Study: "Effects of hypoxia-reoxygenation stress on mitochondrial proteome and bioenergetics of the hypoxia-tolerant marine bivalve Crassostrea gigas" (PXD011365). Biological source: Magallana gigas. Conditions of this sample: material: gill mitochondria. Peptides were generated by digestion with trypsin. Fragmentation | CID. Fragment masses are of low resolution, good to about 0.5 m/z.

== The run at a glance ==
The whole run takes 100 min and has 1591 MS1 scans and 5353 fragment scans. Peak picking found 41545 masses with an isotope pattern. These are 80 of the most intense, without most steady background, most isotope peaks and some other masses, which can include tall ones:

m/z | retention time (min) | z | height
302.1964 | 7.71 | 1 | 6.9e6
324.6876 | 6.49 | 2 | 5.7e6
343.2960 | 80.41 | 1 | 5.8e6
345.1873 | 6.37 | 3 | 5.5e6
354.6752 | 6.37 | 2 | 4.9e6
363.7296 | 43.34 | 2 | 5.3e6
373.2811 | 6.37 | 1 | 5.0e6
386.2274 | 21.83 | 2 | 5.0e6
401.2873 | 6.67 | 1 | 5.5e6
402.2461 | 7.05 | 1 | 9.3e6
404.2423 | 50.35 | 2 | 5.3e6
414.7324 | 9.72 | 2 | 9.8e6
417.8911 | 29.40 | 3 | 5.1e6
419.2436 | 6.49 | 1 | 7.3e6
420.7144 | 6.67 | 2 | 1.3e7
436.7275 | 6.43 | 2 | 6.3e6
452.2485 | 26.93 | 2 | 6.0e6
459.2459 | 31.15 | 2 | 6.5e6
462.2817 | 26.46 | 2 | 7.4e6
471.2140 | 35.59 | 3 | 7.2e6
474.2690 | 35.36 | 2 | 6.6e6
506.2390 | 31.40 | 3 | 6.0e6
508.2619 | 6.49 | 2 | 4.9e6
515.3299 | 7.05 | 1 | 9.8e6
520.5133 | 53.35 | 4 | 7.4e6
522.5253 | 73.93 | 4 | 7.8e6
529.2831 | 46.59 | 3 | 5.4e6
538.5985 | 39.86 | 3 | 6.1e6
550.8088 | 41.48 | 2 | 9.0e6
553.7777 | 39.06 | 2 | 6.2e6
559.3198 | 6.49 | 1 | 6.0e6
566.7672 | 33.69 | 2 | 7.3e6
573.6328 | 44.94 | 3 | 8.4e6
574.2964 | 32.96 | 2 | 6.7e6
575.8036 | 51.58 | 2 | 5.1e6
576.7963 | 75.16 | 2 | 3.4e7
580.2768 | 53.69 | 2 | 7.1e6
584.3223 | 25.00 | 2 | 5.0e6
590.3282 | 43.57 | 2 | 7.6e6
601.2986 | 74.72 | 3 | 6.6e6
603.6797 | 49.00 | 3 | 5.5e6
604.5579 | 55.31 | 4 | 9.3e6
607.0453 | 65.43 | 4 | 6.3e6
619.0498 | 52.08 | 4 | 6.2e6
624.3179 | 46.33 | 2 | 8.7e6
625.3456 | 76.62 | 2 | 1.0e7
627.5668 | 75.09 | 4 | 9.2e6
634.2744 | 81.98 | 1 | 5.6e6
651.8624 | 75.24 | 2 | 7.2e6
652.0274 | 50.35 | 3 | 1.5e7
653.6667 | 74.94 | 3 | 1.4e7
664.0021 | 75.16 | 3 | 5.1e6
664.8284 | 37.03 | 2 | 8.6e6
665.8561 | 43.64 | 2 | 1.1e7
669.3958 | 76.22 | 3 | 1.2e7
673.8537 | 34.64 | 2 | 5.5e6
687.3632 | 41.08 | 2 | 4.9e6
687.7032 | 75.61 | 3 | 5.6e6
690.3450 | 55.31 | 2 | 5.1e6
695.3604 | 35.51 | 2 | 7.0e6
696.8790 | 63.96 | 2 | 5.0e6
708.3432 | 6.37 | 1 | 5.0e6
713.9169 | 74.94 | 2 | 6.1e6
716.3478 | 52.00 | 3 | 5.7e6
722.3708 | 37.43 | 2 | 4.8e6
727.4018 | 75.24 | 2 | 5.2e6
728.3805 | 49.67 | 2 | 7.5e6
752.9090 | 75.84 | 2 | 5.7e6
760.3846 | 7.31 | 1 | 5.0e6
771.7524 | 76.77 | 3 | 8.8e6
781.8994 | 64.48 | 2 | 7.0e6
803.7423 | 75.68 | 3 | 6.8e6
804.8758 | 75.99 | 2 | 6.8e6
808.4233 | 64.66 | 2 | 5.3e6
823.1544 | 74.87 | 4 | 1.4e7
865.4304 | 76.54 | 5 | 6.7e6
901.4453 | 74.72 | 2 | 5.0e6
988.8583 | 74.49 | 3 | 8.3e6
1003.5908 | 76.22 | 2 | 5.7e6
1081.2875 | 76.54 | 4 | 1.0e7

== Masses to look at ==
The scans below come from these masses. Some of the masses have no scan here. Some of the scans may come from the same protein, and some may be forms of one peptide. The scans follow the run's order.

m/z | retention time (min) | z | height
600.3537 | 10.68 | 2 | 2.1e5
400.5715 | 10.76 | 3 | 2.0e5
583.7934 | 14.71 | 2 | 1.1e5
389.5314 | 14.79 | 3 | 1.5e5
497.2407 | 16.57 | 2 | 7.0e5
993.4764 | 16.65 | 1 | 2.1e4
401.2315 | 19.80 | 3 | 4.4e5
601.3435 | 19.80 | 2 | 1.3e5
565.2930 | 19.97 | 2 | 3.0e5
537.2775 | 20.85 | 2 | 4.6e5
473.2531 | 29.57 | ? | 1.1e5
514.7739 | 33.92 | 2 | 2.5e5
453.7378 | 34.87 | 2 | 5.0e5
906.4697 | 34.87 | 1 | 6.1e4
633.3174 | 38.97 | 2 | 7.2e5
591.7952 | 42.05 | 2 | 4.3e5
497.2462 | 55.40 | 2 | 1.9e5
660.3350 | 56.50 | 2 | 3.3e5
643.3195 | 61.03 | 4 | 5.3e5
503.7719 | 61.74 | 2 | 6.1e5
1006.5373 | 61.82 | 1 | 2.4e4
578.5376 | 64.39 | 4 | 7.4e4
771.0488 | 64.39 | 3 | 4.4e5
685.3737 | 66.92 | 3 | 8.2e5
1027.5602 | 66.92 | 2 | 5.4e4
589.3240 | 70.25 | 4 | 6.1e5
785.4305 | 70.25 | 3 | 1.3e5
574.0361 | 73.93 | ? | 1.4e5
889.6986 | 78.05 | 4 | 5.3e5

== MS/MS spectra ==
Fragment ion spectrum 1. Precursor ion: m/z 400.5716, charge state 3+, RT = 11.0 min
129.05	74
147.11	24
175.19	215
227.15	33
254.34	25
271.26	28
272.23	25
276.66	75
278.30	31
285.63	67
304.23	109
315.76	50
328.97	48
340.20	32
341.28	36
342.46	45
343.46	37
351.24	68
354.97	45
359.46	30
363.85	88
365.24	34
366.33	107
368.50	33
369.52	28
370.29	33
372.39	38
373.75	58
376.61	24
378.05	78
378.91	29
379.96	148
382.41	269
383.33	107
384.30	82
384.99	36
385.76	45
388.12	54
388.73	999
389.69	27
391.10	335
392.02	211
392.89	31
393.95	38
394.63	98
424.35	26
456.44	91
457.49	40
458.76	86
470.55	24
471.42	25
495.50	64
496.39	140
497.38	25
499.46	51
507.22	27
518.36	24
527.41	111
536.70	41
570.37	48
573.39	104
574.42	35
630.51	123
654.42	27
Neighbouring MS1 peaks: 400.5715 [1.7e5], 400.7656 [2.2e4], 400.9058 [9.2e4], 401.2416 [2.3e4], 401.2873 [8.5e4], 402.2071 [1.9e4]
Suggested sequence: KPATTASSPLVK
Estimated confidence: probable
Fragment matches: 147.11 y1, 363.85 b8-H2O++, 394.63 precursor-H2O+++, 456.44 y4, 527.41 b11++ or y11-H2O++, 570.37 b6, 630.51 y6

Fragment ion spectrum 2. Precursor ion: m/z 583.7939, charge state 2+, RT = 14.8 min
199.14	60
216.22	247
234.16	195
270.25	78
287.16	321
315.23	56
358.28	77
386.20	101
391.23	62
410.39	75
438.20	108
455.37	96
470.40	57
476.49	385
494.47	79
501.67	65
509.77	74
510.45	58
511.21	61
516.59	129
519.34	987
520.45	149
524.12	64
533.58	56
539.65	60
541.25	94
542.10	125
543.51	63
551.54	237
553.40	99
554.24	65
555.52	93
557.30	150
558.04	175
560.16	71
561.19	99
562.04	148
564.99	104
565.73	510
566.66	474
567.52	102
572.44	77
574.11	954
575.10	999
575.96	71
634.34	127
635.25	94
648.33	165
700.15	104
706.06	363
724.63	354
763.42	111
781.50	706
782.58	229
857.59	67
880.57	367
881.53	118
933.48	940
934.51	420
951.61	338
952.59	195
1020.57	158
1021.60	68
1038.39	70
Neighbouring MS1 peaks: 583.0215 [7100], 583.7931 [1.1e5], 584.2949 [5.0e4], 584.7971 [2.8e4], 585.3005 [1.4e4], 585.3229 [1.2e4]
Suggested sequence: SQAVFDRESK
Estimated confidence: confident
Fragment matches: 199.14 b2-NH3, 216.22 b2 or y2-H2O, 234.16 y2, 270.25 b3-NH3, 287.16 b3, 358.28 a4, 386.20 b4, 391.23 y6++, 476.49 y8++, 519.34 y4, 520.45 y4 M+1, 575.10 precursor-H2O++, 634.34 y5, 648.33 b6, 763.42 y6-H2O, 781.50 y6, 782.58 y6 M+1, 880.57 y7, 881.53 y7 M+1, 933.48 b8, 934.51 b8 M+1, 951.61 y8, 952.59 y8 M+1, 1020.57 b9, 1021.60 b9 M+1

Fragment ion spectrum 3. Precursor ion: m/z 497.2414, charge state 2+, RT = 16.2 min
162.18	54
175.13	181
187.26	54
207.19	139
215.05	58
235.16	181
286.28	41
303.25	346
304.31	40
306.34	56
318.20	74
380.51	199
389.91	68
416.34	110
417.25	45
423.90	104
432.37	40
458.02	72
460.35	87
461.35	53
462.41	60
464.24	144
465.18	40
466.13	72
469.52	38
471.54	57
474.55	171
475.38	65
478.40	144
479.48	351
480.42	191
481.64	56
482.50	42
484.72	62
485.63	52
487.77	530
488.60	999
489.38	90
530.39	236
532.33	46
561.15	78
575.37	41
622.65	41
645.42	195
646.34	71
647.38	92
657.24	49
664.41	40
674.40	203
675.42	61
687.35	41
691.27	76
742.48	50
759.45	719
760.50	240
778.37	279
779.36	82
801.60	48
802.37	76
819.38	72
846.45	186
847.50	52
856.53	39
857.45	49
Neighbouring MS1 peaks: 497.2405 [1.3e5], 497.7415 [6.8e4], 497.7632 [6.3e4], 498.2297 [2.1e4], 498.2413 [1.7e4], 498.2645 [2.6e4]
Suggested sequence: FSNDNIQR
Estimated confidence: confident
Fragment matches: 175.13 y1, 207.19 a2, 235.16 b2, 286.28 y2-NH3, 303.25 y2, 380.51 y6++, 416.34 y3, 423.90 y7++, 464.24 b4, 465.18 b4 M+1, 488.60 precursor-H2O++, 530.39 y4, 645.42 y5, 646.34 y5 M+1, 674.40 b6-NH3, 675.42 b6-NH3 M+1, 691.27 b6, 742.48 y6-NH3, 759.45 y6, 760.50 y6 M+1, 802.37 b7-NH3, 819.38 b7, 846.45 y7, 847.50 y7 M+1

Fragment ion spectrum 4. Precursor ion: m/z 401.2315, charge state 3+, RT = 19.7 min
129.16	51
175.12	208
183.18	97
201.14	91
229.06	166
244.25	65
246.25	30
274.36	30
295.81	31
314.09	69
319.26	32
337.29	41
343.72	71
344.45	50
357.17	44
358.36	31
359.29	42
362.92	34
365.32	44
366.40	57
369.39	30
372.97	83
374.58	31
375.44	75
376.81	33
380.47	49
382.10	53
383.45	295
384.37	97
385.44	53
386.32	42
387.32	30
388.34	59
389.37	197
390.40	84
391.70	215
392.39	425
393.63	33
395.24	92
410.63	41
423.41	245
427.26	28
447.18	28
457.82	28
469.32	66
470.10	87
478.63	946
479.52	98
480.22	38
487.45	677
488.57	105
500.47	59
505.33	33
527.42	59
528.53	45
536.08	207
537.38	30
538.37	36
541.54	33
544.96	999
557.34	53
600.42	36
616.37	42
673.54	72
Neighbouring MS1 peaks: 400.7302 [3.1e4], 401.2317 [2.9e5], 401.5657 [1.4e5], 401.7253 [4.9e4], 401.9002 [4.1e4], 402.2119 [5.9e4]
Suggested sequence: LDQTKEQLVK
Estimated confidence: confident
Fragment matches: 201.14 a2, 229.06 b2, 246.25 y2, 357.17 b3, 359.29 y3, 372.97 y6++, 395.24 precursor-H2O+++, 423.41 y7++, 478.63 b8++, 487.45 y4 or y8++, 544.96 y9++, 616.37 y5

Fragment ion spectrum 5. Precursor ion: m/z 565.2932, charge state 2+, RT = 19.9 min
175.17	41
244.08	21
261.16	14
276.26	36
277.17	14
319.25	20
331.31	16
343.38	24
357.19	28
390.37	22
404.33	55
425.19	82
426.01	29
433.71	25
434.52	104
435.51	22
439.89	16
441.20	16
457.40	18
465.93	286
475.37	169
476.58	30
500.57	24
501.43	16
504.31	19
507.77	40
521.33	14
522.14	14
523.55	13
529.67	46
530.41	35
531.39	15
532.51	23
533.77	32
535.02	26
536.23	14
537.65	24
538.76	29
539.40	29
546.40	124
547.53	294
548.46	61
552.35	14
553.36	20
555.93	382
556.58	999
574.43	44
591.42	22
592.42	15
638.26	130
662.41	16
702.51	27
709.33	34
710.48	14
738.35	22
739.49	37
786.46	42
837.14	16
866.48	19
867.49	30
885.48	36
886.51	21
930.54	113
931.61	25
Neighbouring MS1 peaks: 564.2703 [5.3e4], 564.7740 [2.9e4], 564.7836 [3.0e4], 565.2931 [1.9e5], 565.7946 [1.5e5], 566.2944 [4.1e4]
Suggested sequence: QAPMQVAQTR
Estimated confidence: confident
Fragment matches: 175.17 y1, 276.26 y2, 404.33 y3, 465.93 y8++, 475.37 y4, 539.40 b5-NH3, 556.58 precursor-H2O++, 574.43 y5, 638.26 b6-NH3, 702.51 y6, 709.33 b7-NH3, 710.48 b7-NH3 M+1, 930.54 y8, 931.61 y8 M+1

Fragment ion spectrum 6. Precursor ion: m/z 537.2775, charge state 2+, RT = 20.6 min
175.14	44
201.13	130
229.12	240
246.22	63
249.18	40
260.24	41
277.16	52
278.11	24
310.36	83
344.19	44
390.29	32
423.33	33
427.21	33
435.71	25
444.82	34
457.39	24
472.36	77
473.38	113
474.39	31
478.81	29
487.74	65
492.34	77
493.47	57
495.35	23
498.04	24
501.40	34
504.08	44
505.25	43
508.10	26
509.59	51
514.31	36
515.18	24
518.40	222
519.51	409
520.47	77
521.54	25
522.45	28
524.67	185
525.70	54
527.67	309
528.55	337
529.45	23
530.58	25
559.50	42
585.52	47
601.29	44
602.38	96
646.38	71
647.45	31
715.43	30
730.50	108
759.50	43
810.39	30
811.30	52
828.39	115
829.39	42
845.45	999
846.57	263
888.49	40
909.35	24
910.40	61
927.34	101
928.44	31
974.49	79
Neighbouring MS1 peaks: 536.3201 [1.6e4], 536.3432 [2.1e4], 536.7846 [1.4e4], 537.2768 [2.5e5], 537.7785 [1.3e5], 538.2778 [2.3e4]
Suggested sequence: VEDQENIVK
Estimated confidence: confident
Fragment matches: 201.13 a2, 229.12 b2, 246.22 y2, 344.19 b3, 472.36 b4, 473.38 y4, 474.39 y4 M+1, 487.74 y8++, 528.55 precursor-H2O++, 601.29 b5, 602.38 y5, 715.43 b6, 730.50 y6, 810.39 b7-H2O, 811.30 b7-NH3, 828.39 b7, 829.39 b7 M+1, 845.45 y7, 846.57 y7 M+1, 910.40 b8-NH3, 927.34 b8, 928.44 b8 M+1, 974.49 y8

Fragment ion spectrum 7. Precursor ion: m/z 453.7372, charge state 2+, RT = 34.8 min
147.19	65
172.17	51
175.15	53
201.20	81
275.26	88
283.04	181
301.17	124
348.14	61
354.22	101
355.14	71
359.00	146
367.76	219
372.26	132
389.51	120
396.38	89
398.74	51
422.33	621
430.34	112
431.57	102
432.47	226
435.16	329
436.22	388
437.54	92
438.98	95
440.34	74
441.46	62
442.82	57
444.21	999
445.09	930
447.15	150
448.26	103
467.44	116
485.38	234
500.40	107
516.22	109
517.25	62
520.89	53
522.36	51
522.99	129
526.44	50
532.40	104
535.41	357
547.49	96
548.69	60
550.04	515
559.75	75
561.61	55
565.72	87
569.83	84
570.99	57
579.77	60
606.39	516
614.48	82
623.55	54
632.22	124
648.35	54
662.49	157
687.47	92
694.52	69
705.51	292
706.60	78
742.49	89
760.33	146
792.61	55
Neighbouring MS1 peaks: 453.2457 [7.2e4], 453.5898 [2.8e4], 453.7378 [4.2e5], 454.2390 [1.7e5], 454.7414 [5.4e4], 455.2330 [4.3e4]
Suggested sequence: N[+0.9840]GQALFQK
Estimated confidence: confident
Fragment matches: 147.19 y1, 275.26 y2, 301.17 b3, 354.22 b4-H2O, 367.76 y6++, 372.26 b4, 396.38 y7++, 422.33 y3, 485.38 b5, 535.41 y4, 606.39 y5, 632.22 b6, 742.49 b7-H2O, 760.33 b7

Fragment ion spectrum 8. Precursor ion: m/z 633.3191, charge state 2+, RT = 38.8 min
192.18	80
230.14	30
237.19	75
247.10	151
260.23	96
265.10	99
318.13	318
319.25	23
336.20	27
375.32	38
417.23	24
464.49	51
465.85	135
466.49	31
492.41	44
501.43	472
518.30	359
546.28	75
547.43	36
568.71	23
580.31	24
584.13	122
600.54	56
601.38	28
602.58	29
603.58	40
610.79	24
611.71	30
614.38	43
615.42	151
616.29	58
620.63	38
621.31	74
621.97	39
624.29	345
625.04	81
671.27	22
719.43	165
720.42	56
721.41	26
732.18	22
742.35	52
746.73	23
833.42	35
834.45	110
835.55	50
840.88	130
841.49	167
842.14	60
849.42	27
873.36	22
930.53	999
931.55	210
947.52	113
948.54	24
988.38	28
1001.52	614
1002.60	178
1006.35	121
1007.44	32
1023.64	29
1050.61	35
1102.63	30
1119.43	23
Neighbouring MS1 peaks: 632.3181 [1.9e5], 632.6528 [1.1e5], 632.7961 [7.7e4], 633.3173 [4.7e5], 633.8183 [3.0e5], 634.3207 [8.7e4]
Suggested sequence: YTAPTEEVDLK
Estimated confidence: confident
Fragment matches: 237.19 a2, 247.10 b2-H2O, 260.23 y2, 265.10 b2, 318.13 b3-H2O, 336.20 b3, 375.32 y3, 417.23 y7++, 465.85 y8++, 501.43 y9++, 624.29 precursor-H2O++, 833.42 y7, 873.36 b8-H2O, 930.53 y8, 931.55 y8 M+1, 988.38 b9-H2O, 1001.52 y9, 1002.60 y9 M+1, 1006.35 b9, 1007.44 b9 M+1, 1102.63 y10, 1119.43 b10

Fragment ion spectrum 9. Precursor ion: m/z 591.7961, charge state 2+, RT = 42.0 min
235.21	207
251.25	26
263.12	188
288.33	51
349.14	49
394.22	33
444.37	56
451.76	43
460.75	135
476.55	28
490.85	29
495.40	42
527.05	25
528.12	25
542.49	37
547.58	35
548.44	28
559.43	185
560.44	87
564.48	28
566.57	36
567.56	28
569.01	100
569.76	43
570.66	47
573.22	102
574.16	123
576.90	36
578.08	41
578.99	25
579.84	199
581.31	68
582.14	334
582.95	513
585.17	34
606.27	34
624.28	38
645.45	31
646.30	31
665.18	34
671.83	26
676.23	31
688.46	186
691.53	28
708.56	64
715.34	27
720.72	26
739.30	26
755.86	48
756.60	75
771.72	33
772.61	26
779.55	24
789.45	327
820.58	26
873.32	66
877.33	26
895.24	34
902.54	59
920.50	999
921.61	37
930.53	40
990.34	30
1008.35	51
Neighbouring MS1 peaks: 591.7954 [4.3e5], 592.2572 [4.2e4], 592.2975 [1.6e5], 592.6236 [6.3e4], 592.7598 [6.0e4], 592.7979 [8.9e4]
Suggested sequence: YVMTEDGVIR
Estimated confidence: confident
Fragment matches: 235.21 a2, 263.12 b2, 288.33 y2, 394.22 b3, 444.37 y4, 460.75 y8++, 495.40 b4, 559.43 y5, 560.44 y5 M+1, 582.95 precursor-H2O++, 606.27 b5-H2O, 624.28 b5, 688.46 y6, 739.30 b6, 789.45 y7, 902.54 y8-H2O, 920.50 y8, 921.61 y8 M+1

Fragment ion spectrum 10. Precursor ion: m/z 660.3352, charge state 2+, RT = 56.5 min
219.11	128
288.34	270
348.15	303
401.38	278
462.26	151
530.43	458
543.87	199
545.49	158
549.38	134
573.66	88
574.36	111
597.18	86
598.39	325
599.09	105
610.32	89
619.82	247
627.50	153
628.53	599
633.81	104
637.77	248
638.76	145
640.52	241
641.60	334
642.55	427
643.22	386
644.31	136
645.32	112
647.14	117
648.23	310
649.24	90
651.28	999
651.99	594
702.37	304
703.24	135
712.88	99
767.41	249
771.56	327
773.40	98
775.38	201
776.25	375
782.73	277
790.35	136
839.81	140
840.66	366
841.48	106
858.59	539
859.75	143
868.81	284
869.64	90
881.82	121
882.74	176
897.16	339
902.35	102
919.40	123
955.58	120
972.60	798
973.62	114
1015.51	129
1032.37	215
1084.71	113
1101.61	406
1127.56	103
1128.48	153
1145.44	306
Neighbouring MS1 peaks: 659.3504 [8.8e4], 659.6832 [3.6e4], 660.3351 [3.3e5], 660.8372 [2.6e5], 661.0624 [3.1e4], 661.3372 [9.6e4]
Suggested sequence: M[+15.9949]AENSLQELLR
Estimated confidence: confident
Fragment matches: 219.11 b2, 288.34 y2, 348.15 b3, 401.38 y3, 462.26 b4, 530.43 y4, 549.38 b5, 651.28 precursor-H2O++, 771.56 y6, 773.40 b7-NH3, 790.35 b7, 858.59 y7, 859.75 y7 M+1, 902.35 b8-NH3, 919.40 b8, 955.58 y8-NH3, 972.60 y8, 973.62 y8 M+1, 1015.51 b9-NH3, 1101.61 y9, 1127.56 b10-H2O

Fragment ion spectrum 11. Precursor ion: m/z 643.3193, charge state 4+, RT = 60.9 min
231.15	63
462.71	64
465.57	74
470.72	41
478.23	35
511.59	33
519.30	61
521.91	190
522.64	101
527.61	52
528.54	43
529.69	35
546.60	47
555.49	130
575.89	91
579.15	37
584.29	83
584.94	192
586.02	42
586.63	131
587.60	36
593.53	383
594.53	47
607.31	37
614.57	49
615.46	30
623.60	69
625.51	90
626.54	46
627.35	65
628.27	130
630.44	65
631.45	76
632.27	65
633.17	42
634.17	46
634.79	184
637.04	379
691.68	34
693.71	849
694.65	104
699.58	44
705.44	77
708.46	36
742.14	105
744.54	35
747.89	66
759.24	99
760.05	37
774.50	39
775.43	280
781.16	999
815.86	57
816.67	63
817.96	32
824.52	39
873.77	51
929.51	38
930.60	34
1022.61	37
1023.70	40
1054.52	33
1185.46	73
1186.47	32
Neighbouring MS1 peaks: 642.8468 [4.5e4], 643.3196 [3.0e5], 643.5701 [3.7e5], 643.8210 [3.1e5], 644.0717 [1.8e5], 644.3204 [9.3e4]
Suggested sequence: TEVQHETDNMITEINALQEAKR
Estimated confidence: confident
Fragment matches: 231.15 b2, 521.91 y9++, 584.29 b10-H2O++, 586.63 y10++, 593.53 b10++, 628.27 y11-H2O++ or y11-NH3++, 631.45 y5, 637.04 y11++, 693.71 y12++, 744.54 y6, 759.24 y13++, 781.16 y20+++, 929.51 y8, 1054.52 b9, 1185.46 b10, 1186.47 b10 M+1

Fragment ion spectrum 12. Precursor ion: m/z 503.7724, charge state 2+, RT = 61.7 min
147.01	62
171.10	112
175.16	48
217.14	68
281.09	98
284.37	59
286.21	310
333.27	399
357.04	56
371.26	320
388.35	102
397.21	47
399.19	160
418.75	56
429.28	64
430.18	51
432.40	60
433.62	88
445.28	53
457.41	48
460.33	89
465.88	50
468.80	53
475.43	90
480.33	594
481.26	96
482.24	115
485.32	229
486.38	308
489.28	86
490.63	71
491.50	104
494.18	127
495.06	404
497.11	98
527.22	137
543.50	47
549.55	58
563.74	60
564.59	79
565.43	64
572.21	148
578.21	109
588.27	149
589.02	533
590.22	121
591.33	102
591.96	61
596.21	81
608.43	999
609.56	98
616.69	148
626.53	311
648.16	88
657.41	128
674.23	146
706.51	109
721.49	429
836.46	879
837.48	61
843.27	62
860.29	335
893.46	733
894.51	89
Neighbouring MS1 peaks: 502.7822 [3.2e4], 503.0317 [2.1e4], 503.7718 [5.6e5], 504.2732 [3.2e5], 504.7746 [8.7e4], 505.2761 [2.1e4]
Suggested sequence: LGDIQFWK
Estimated confidence: confident
Fragment matches: 147.01 y1, 171.10 b2, 286.21 b3, 333.27 y2, 399.19 b4, 418.75 y6++, 480.33 y3, 481.26 y3 M+1, 495.06 precursor-H2O++, 527.22 b5, 608.43 y4, 609.56 y4 M+1, 657.41 b6-NH3, 674.23 b6, 721.49 y5, 836.46 y6, 837.48 y6 M+1, 860.29 b7, 893.46 y7, 894.51 y7 M+1

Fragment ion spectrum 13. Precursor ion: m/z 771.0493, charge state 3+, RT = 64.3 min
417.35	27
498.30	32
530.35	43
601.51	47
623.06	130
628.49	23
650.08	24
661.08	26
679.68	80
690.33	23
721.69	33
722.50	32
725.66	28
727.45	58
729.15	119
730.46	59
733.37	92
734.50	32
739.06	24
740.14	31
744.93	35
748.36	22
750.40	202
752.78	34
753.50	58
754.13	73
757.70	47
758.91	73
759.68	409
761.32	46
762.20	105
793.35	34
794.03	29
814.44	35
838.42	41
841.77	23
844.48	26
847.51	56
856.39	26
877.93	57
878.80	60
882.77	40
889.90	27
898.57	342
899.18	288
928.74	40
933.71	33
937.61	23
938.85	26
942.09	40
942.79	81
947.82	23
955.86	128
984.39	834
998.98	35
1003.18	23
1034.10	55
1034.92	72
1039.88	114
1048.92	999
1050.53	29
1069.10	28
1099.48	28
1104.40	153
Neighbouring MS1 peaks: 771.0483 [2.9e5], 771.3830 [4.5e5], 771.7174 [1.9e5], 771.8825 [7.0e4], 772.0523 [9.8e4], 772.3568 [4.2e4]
Suggested sequence: NTEGNPLEVIRDENEALQNR
Estimated confidence: confident
Fragment matches: 417.35 y3, 530.35 y4, 623.06 y10++, 679.68 y11++, 729.15 y12++, 730.46 y6, 733.37 y19+++, 844.48 y7, 898.57 y15++, 955.86 y16++, 984.39 y17++, 1039.88 y18-H2O++ or y18-NH3++, 1048.92 y18++

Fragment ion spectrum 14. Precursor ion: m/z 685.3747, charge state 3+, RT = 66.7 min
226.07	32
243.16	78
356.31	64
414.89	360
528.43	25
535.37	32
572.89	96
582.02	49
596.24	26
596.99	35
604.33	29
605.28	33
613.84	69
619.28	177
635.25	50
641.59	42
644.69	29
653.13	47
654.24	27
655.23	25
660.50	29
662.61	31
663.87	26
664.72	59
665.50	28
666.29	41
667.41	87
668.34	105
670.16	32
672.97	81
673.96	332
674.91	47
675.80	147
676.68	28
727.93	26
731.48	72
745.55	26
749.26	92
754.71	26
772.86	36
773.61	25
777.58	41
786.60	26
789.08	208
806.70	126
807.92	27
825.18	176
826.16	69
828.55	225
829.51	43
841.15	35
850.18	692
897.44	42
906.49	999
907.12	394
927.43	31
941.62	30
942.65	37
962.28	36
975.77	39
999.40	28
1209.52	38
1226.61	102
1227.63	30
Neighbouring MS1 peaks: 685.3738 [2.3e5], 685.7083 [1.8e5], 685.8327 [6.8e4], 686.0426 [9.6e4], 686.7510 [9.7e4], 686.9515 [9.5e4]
Suggested sequence: NQLSDLDNVKVPPVFAAAR
Estimated confidence: confident
Fragment matches: 243.16 b2, 356.31 b3, 414.89 y8++, 528.43 y10++, 535.37 y5, 613.84 b11++, 662.61 b12++, 731.48 y7, 749.26 y14++, 806.70 y15++, 825.18 b15-H2O++, 828.55 y8, 829.51 y8 M+1, 850.18 y16++, 906.49 y17++, 1226.61 b11, 1227.63 b11 M+1

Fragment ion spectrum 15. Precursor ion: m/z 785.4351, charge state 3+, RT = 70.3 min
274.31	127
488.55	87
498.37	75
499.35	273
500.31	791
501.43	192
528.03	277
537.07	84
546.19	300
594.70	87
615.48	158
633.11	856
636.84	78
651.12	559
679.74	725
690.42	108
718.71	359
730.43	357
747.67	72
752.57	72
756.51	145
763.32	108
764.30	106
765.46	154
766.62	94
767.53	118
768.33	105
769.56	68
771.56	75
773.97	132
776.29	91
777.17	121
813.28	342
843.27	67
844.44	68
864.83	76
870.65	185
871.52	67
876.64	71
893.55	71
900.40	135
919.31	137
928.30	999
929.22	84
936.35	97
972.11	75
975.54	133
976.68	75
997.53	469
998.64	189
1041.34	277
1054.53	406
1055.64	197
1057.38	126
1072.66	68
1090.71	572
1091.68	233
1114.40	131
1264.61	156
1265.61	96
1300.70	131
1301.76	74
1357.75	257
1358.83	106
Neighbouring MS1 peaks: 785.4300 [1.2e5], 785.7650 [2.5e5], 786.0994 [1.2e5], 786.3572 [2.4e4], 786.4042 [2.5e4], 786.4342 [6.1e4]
Suggested sequence: KLGLVDHLVDPLGPGIDDPEVR
Estimated confidence: probable
Fragment matches: 274.31 y2, 488.55 b9++, 500.31 y4, 501.43 y4 M+1, 528.03 y10++, 546.19 b10++, 594.70 b11++, 615.48 y5, 633.11 y12++, 651.12 b12++, 679.74 b13++, 690.42 y13++, 730.43 y6, 747.67 b15-H2O++, 756.51 b15++, 763.32 b7, 813.28 b16++, 843.27 y7, 864.83 y16++, 870.65 b17++, 876.64 b8, 900.40 y8, 919.31 b18-H2O++, 928.30 b18++, 972.11 y18++, 975.54 b9, 997.53 y9, 998.64 y9 M+1, 1041.34 b20++, 1054.53 y10, 1055.64 y10 M+1, 1057.38 y20++, 1072.66 b10-H2O, 1090.71 b10 or b21++, 1264.61 y12, 1265.61 y12 M+1, 1300.70 b12, 1301.76 b12 M+1, 1357.75 b13, 1358.83 b13 M+1

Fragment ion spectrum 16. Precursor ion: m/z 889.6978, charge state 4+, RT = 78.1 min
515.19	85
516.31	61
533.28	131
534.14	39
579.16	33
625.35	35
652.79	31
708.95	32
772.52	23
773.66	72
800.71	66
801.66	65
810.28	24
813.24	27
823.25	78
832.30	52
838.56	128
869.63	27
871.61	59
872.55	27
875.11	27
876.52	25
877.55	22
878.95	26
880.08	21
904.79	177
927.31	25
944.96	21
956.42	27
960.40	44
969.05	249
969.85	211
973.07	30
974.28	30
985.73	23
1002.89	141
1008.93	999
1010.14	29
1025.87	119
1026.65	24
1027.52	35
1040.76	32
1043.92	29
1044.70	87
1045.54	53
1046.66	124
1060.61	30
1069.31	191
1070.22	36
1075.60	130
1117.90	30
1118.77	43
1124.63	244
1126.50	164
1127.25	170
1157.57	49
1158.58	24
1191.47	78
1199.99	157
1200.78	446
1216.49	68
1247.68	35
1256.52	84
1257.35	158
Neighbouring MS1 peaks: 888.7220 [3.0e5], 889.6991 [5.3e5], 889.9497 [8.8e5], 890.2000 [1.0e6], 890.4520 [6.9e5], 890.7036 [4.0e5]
Suggested sequence: ANFSLPEEGVLFDSIEYVEQELEATKELVEK
Estimated confidence: confident
Fragment matches: 533.28 b5, 534.14 b5 M+1, 838.56 y21+++, 904.79 y15++, 969.05 y16++, 1008.93 y26+++, 1025.87 y17++, 1027.52 b10-NH3, 1044.70 b10, 1045.54 b10 M+1, 1046.66 y9, 1069.31 y18++, 1075.60 y28+++, 1124.63 y29+++, 1126.50 y19++, 1157.57 b11, 1158.58 b11 M+1, 1199.99 y20++, 1256.52 y21++

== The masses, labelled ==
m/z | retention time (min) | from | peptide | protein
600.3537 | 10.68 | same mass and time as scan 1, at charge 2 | KPATTASSPLVK | Calcium-transporting ATPase (A0A8W8LZZ6)
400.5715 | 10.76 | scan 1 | KPATTASSPLVK | Calcium-transporting ATPase (A0A8W8LZZ6)
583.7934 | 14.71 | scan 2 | SQAVFDRESK | Ornithine aminotransferase (A0A8W8IR71)
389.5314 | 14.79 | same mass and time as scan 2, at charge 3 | SQAVFDRESK | Ornithine aminotransferase (A0A8W8IR71)
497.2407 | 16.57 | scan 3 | FSNDNIQR | Tektin (A0A8W8II07)
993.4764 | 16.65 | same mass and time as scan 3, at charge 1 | FSNDNIQR | Tektin (A0A8W8II07)
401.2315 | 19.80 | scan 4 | LDQTKEQLVK | Endoplasmic reticulum transmembrane protein (A0A8W8LTP7)
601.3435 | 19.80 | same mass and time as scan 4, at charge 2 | LDQTKEQLVK | Endoplasmic reticulum transmembrane protein (A0A8W8LTP7)
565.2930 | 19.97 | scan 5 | QAPMQVAQTR | Tektin (A0A8W8II07)
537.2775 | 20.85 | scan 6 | VEDQENIVK | Calcium-transporting ATPase (A0A8W8LZZ6)
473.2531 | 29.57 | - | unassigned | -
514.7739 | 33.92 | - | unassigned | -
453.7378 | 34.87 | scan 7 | N[+0.9840]GQALFQK | Trifunctional enzyme subunit alpha, mitochondrial (K1QSX8)
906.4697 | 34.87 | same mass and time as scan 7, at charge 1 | N[+0.9840]GQALFQK | Trifunctional enzyme subunit alpha, mitochondrial (K1QSX8)
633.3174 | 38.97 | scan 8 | YTAPTEEVDLK | a variant or close relative of Endoplasmic reticulum transmembrane protein (A0A8W8LTP7)
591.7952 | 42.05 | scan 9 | YVMTEDGVIR | VWFA domain-containing protein (A0A8W8MZW5)
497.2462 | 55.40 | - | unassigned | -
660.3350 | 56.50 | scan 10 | M[+15.9949]AENSLQELLR | Tektin (A0A8W8II07)
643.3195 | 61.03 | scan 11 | TEVQHETDNMITEINALQEAKR | Tektin (A0A8W8II07)
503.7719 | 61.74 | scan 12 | LGDIQFWK | Tektin (A0A8W8II07)
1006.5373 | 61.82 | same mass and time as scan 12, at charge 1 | LGDIQFWK | Tektin (A0A8W8II07)
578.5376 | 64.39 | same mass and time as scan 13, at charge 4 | NTEGNPLEVIRDENEALQNR | VWFA domain-containing protein (A0A8W8MZW5)
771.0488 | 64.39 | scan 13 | NTEGNPLEVIRDENEALQNR | VWFA domain-containing protein (A0A8W8MZW5)
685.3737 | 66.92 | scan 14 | NQLSDLDNVKVPPVFAAAR | Tektin (A0A8W8II07)
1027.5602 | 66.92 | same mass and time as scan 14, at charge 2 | NQLSDLDNVKVPPVFAAAR | Tektin (A0A8W8II07)
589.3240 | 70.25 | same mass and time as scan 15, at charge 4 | KLGLVDHLVDPLGPGIDDPEVR | Trifunctional enzyme subunit alpha, mitochondrial (K1QSX8)
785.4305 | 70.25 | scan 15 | KLGLVDHLVDPLGPGIDDPEVR | Trifunctional enzyme subunit alpha, mitochondrial (K1QSX8)
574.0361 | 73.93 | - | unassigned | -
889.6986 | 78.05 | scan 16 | ANFSLPEEGVLFDSIEYVEQELEATKELVEK | Uncharacterized protein (A0A8W8LIF9)

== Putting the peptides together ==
- Scans 1 and 6: 2 peptides of Calcium-transporting ATPase (A0A8W8LZZ6, Magallana gigas). These scans cover residues 639-647 and 1175-1186 of its 1198 residues.
- Scans 3, 5, 10, 11, 12 and 14: 6 peptides of Tektin (A0A8W8II07, Magallana gigas). These scans cover residues 121-139, 202-231, 403-410, 490-499 and 540-550 of its 589 residues.
- Scans 4 and 8: 2 peptides of Endoplasmic reticulum transmembrane protein (A0A8W8LTP7, Magallana gigas) or of its close relatives.
- Scans 7 and 15: 2 peptides of Trifunctional enzyme subunit alpha, mitochondrial (CGI_10023439, K1QSX8, Magallana gigas). These scans cover residues 1498-1505 and 1590-1611 of its 2143 residues.
- Scans 9 and 13: 2 peptides of VWFA domain-containing protein (A0A8W8MZW5, Magallana gigas). These scans cover residues 337-356 and 705-714 of its 1122 residues.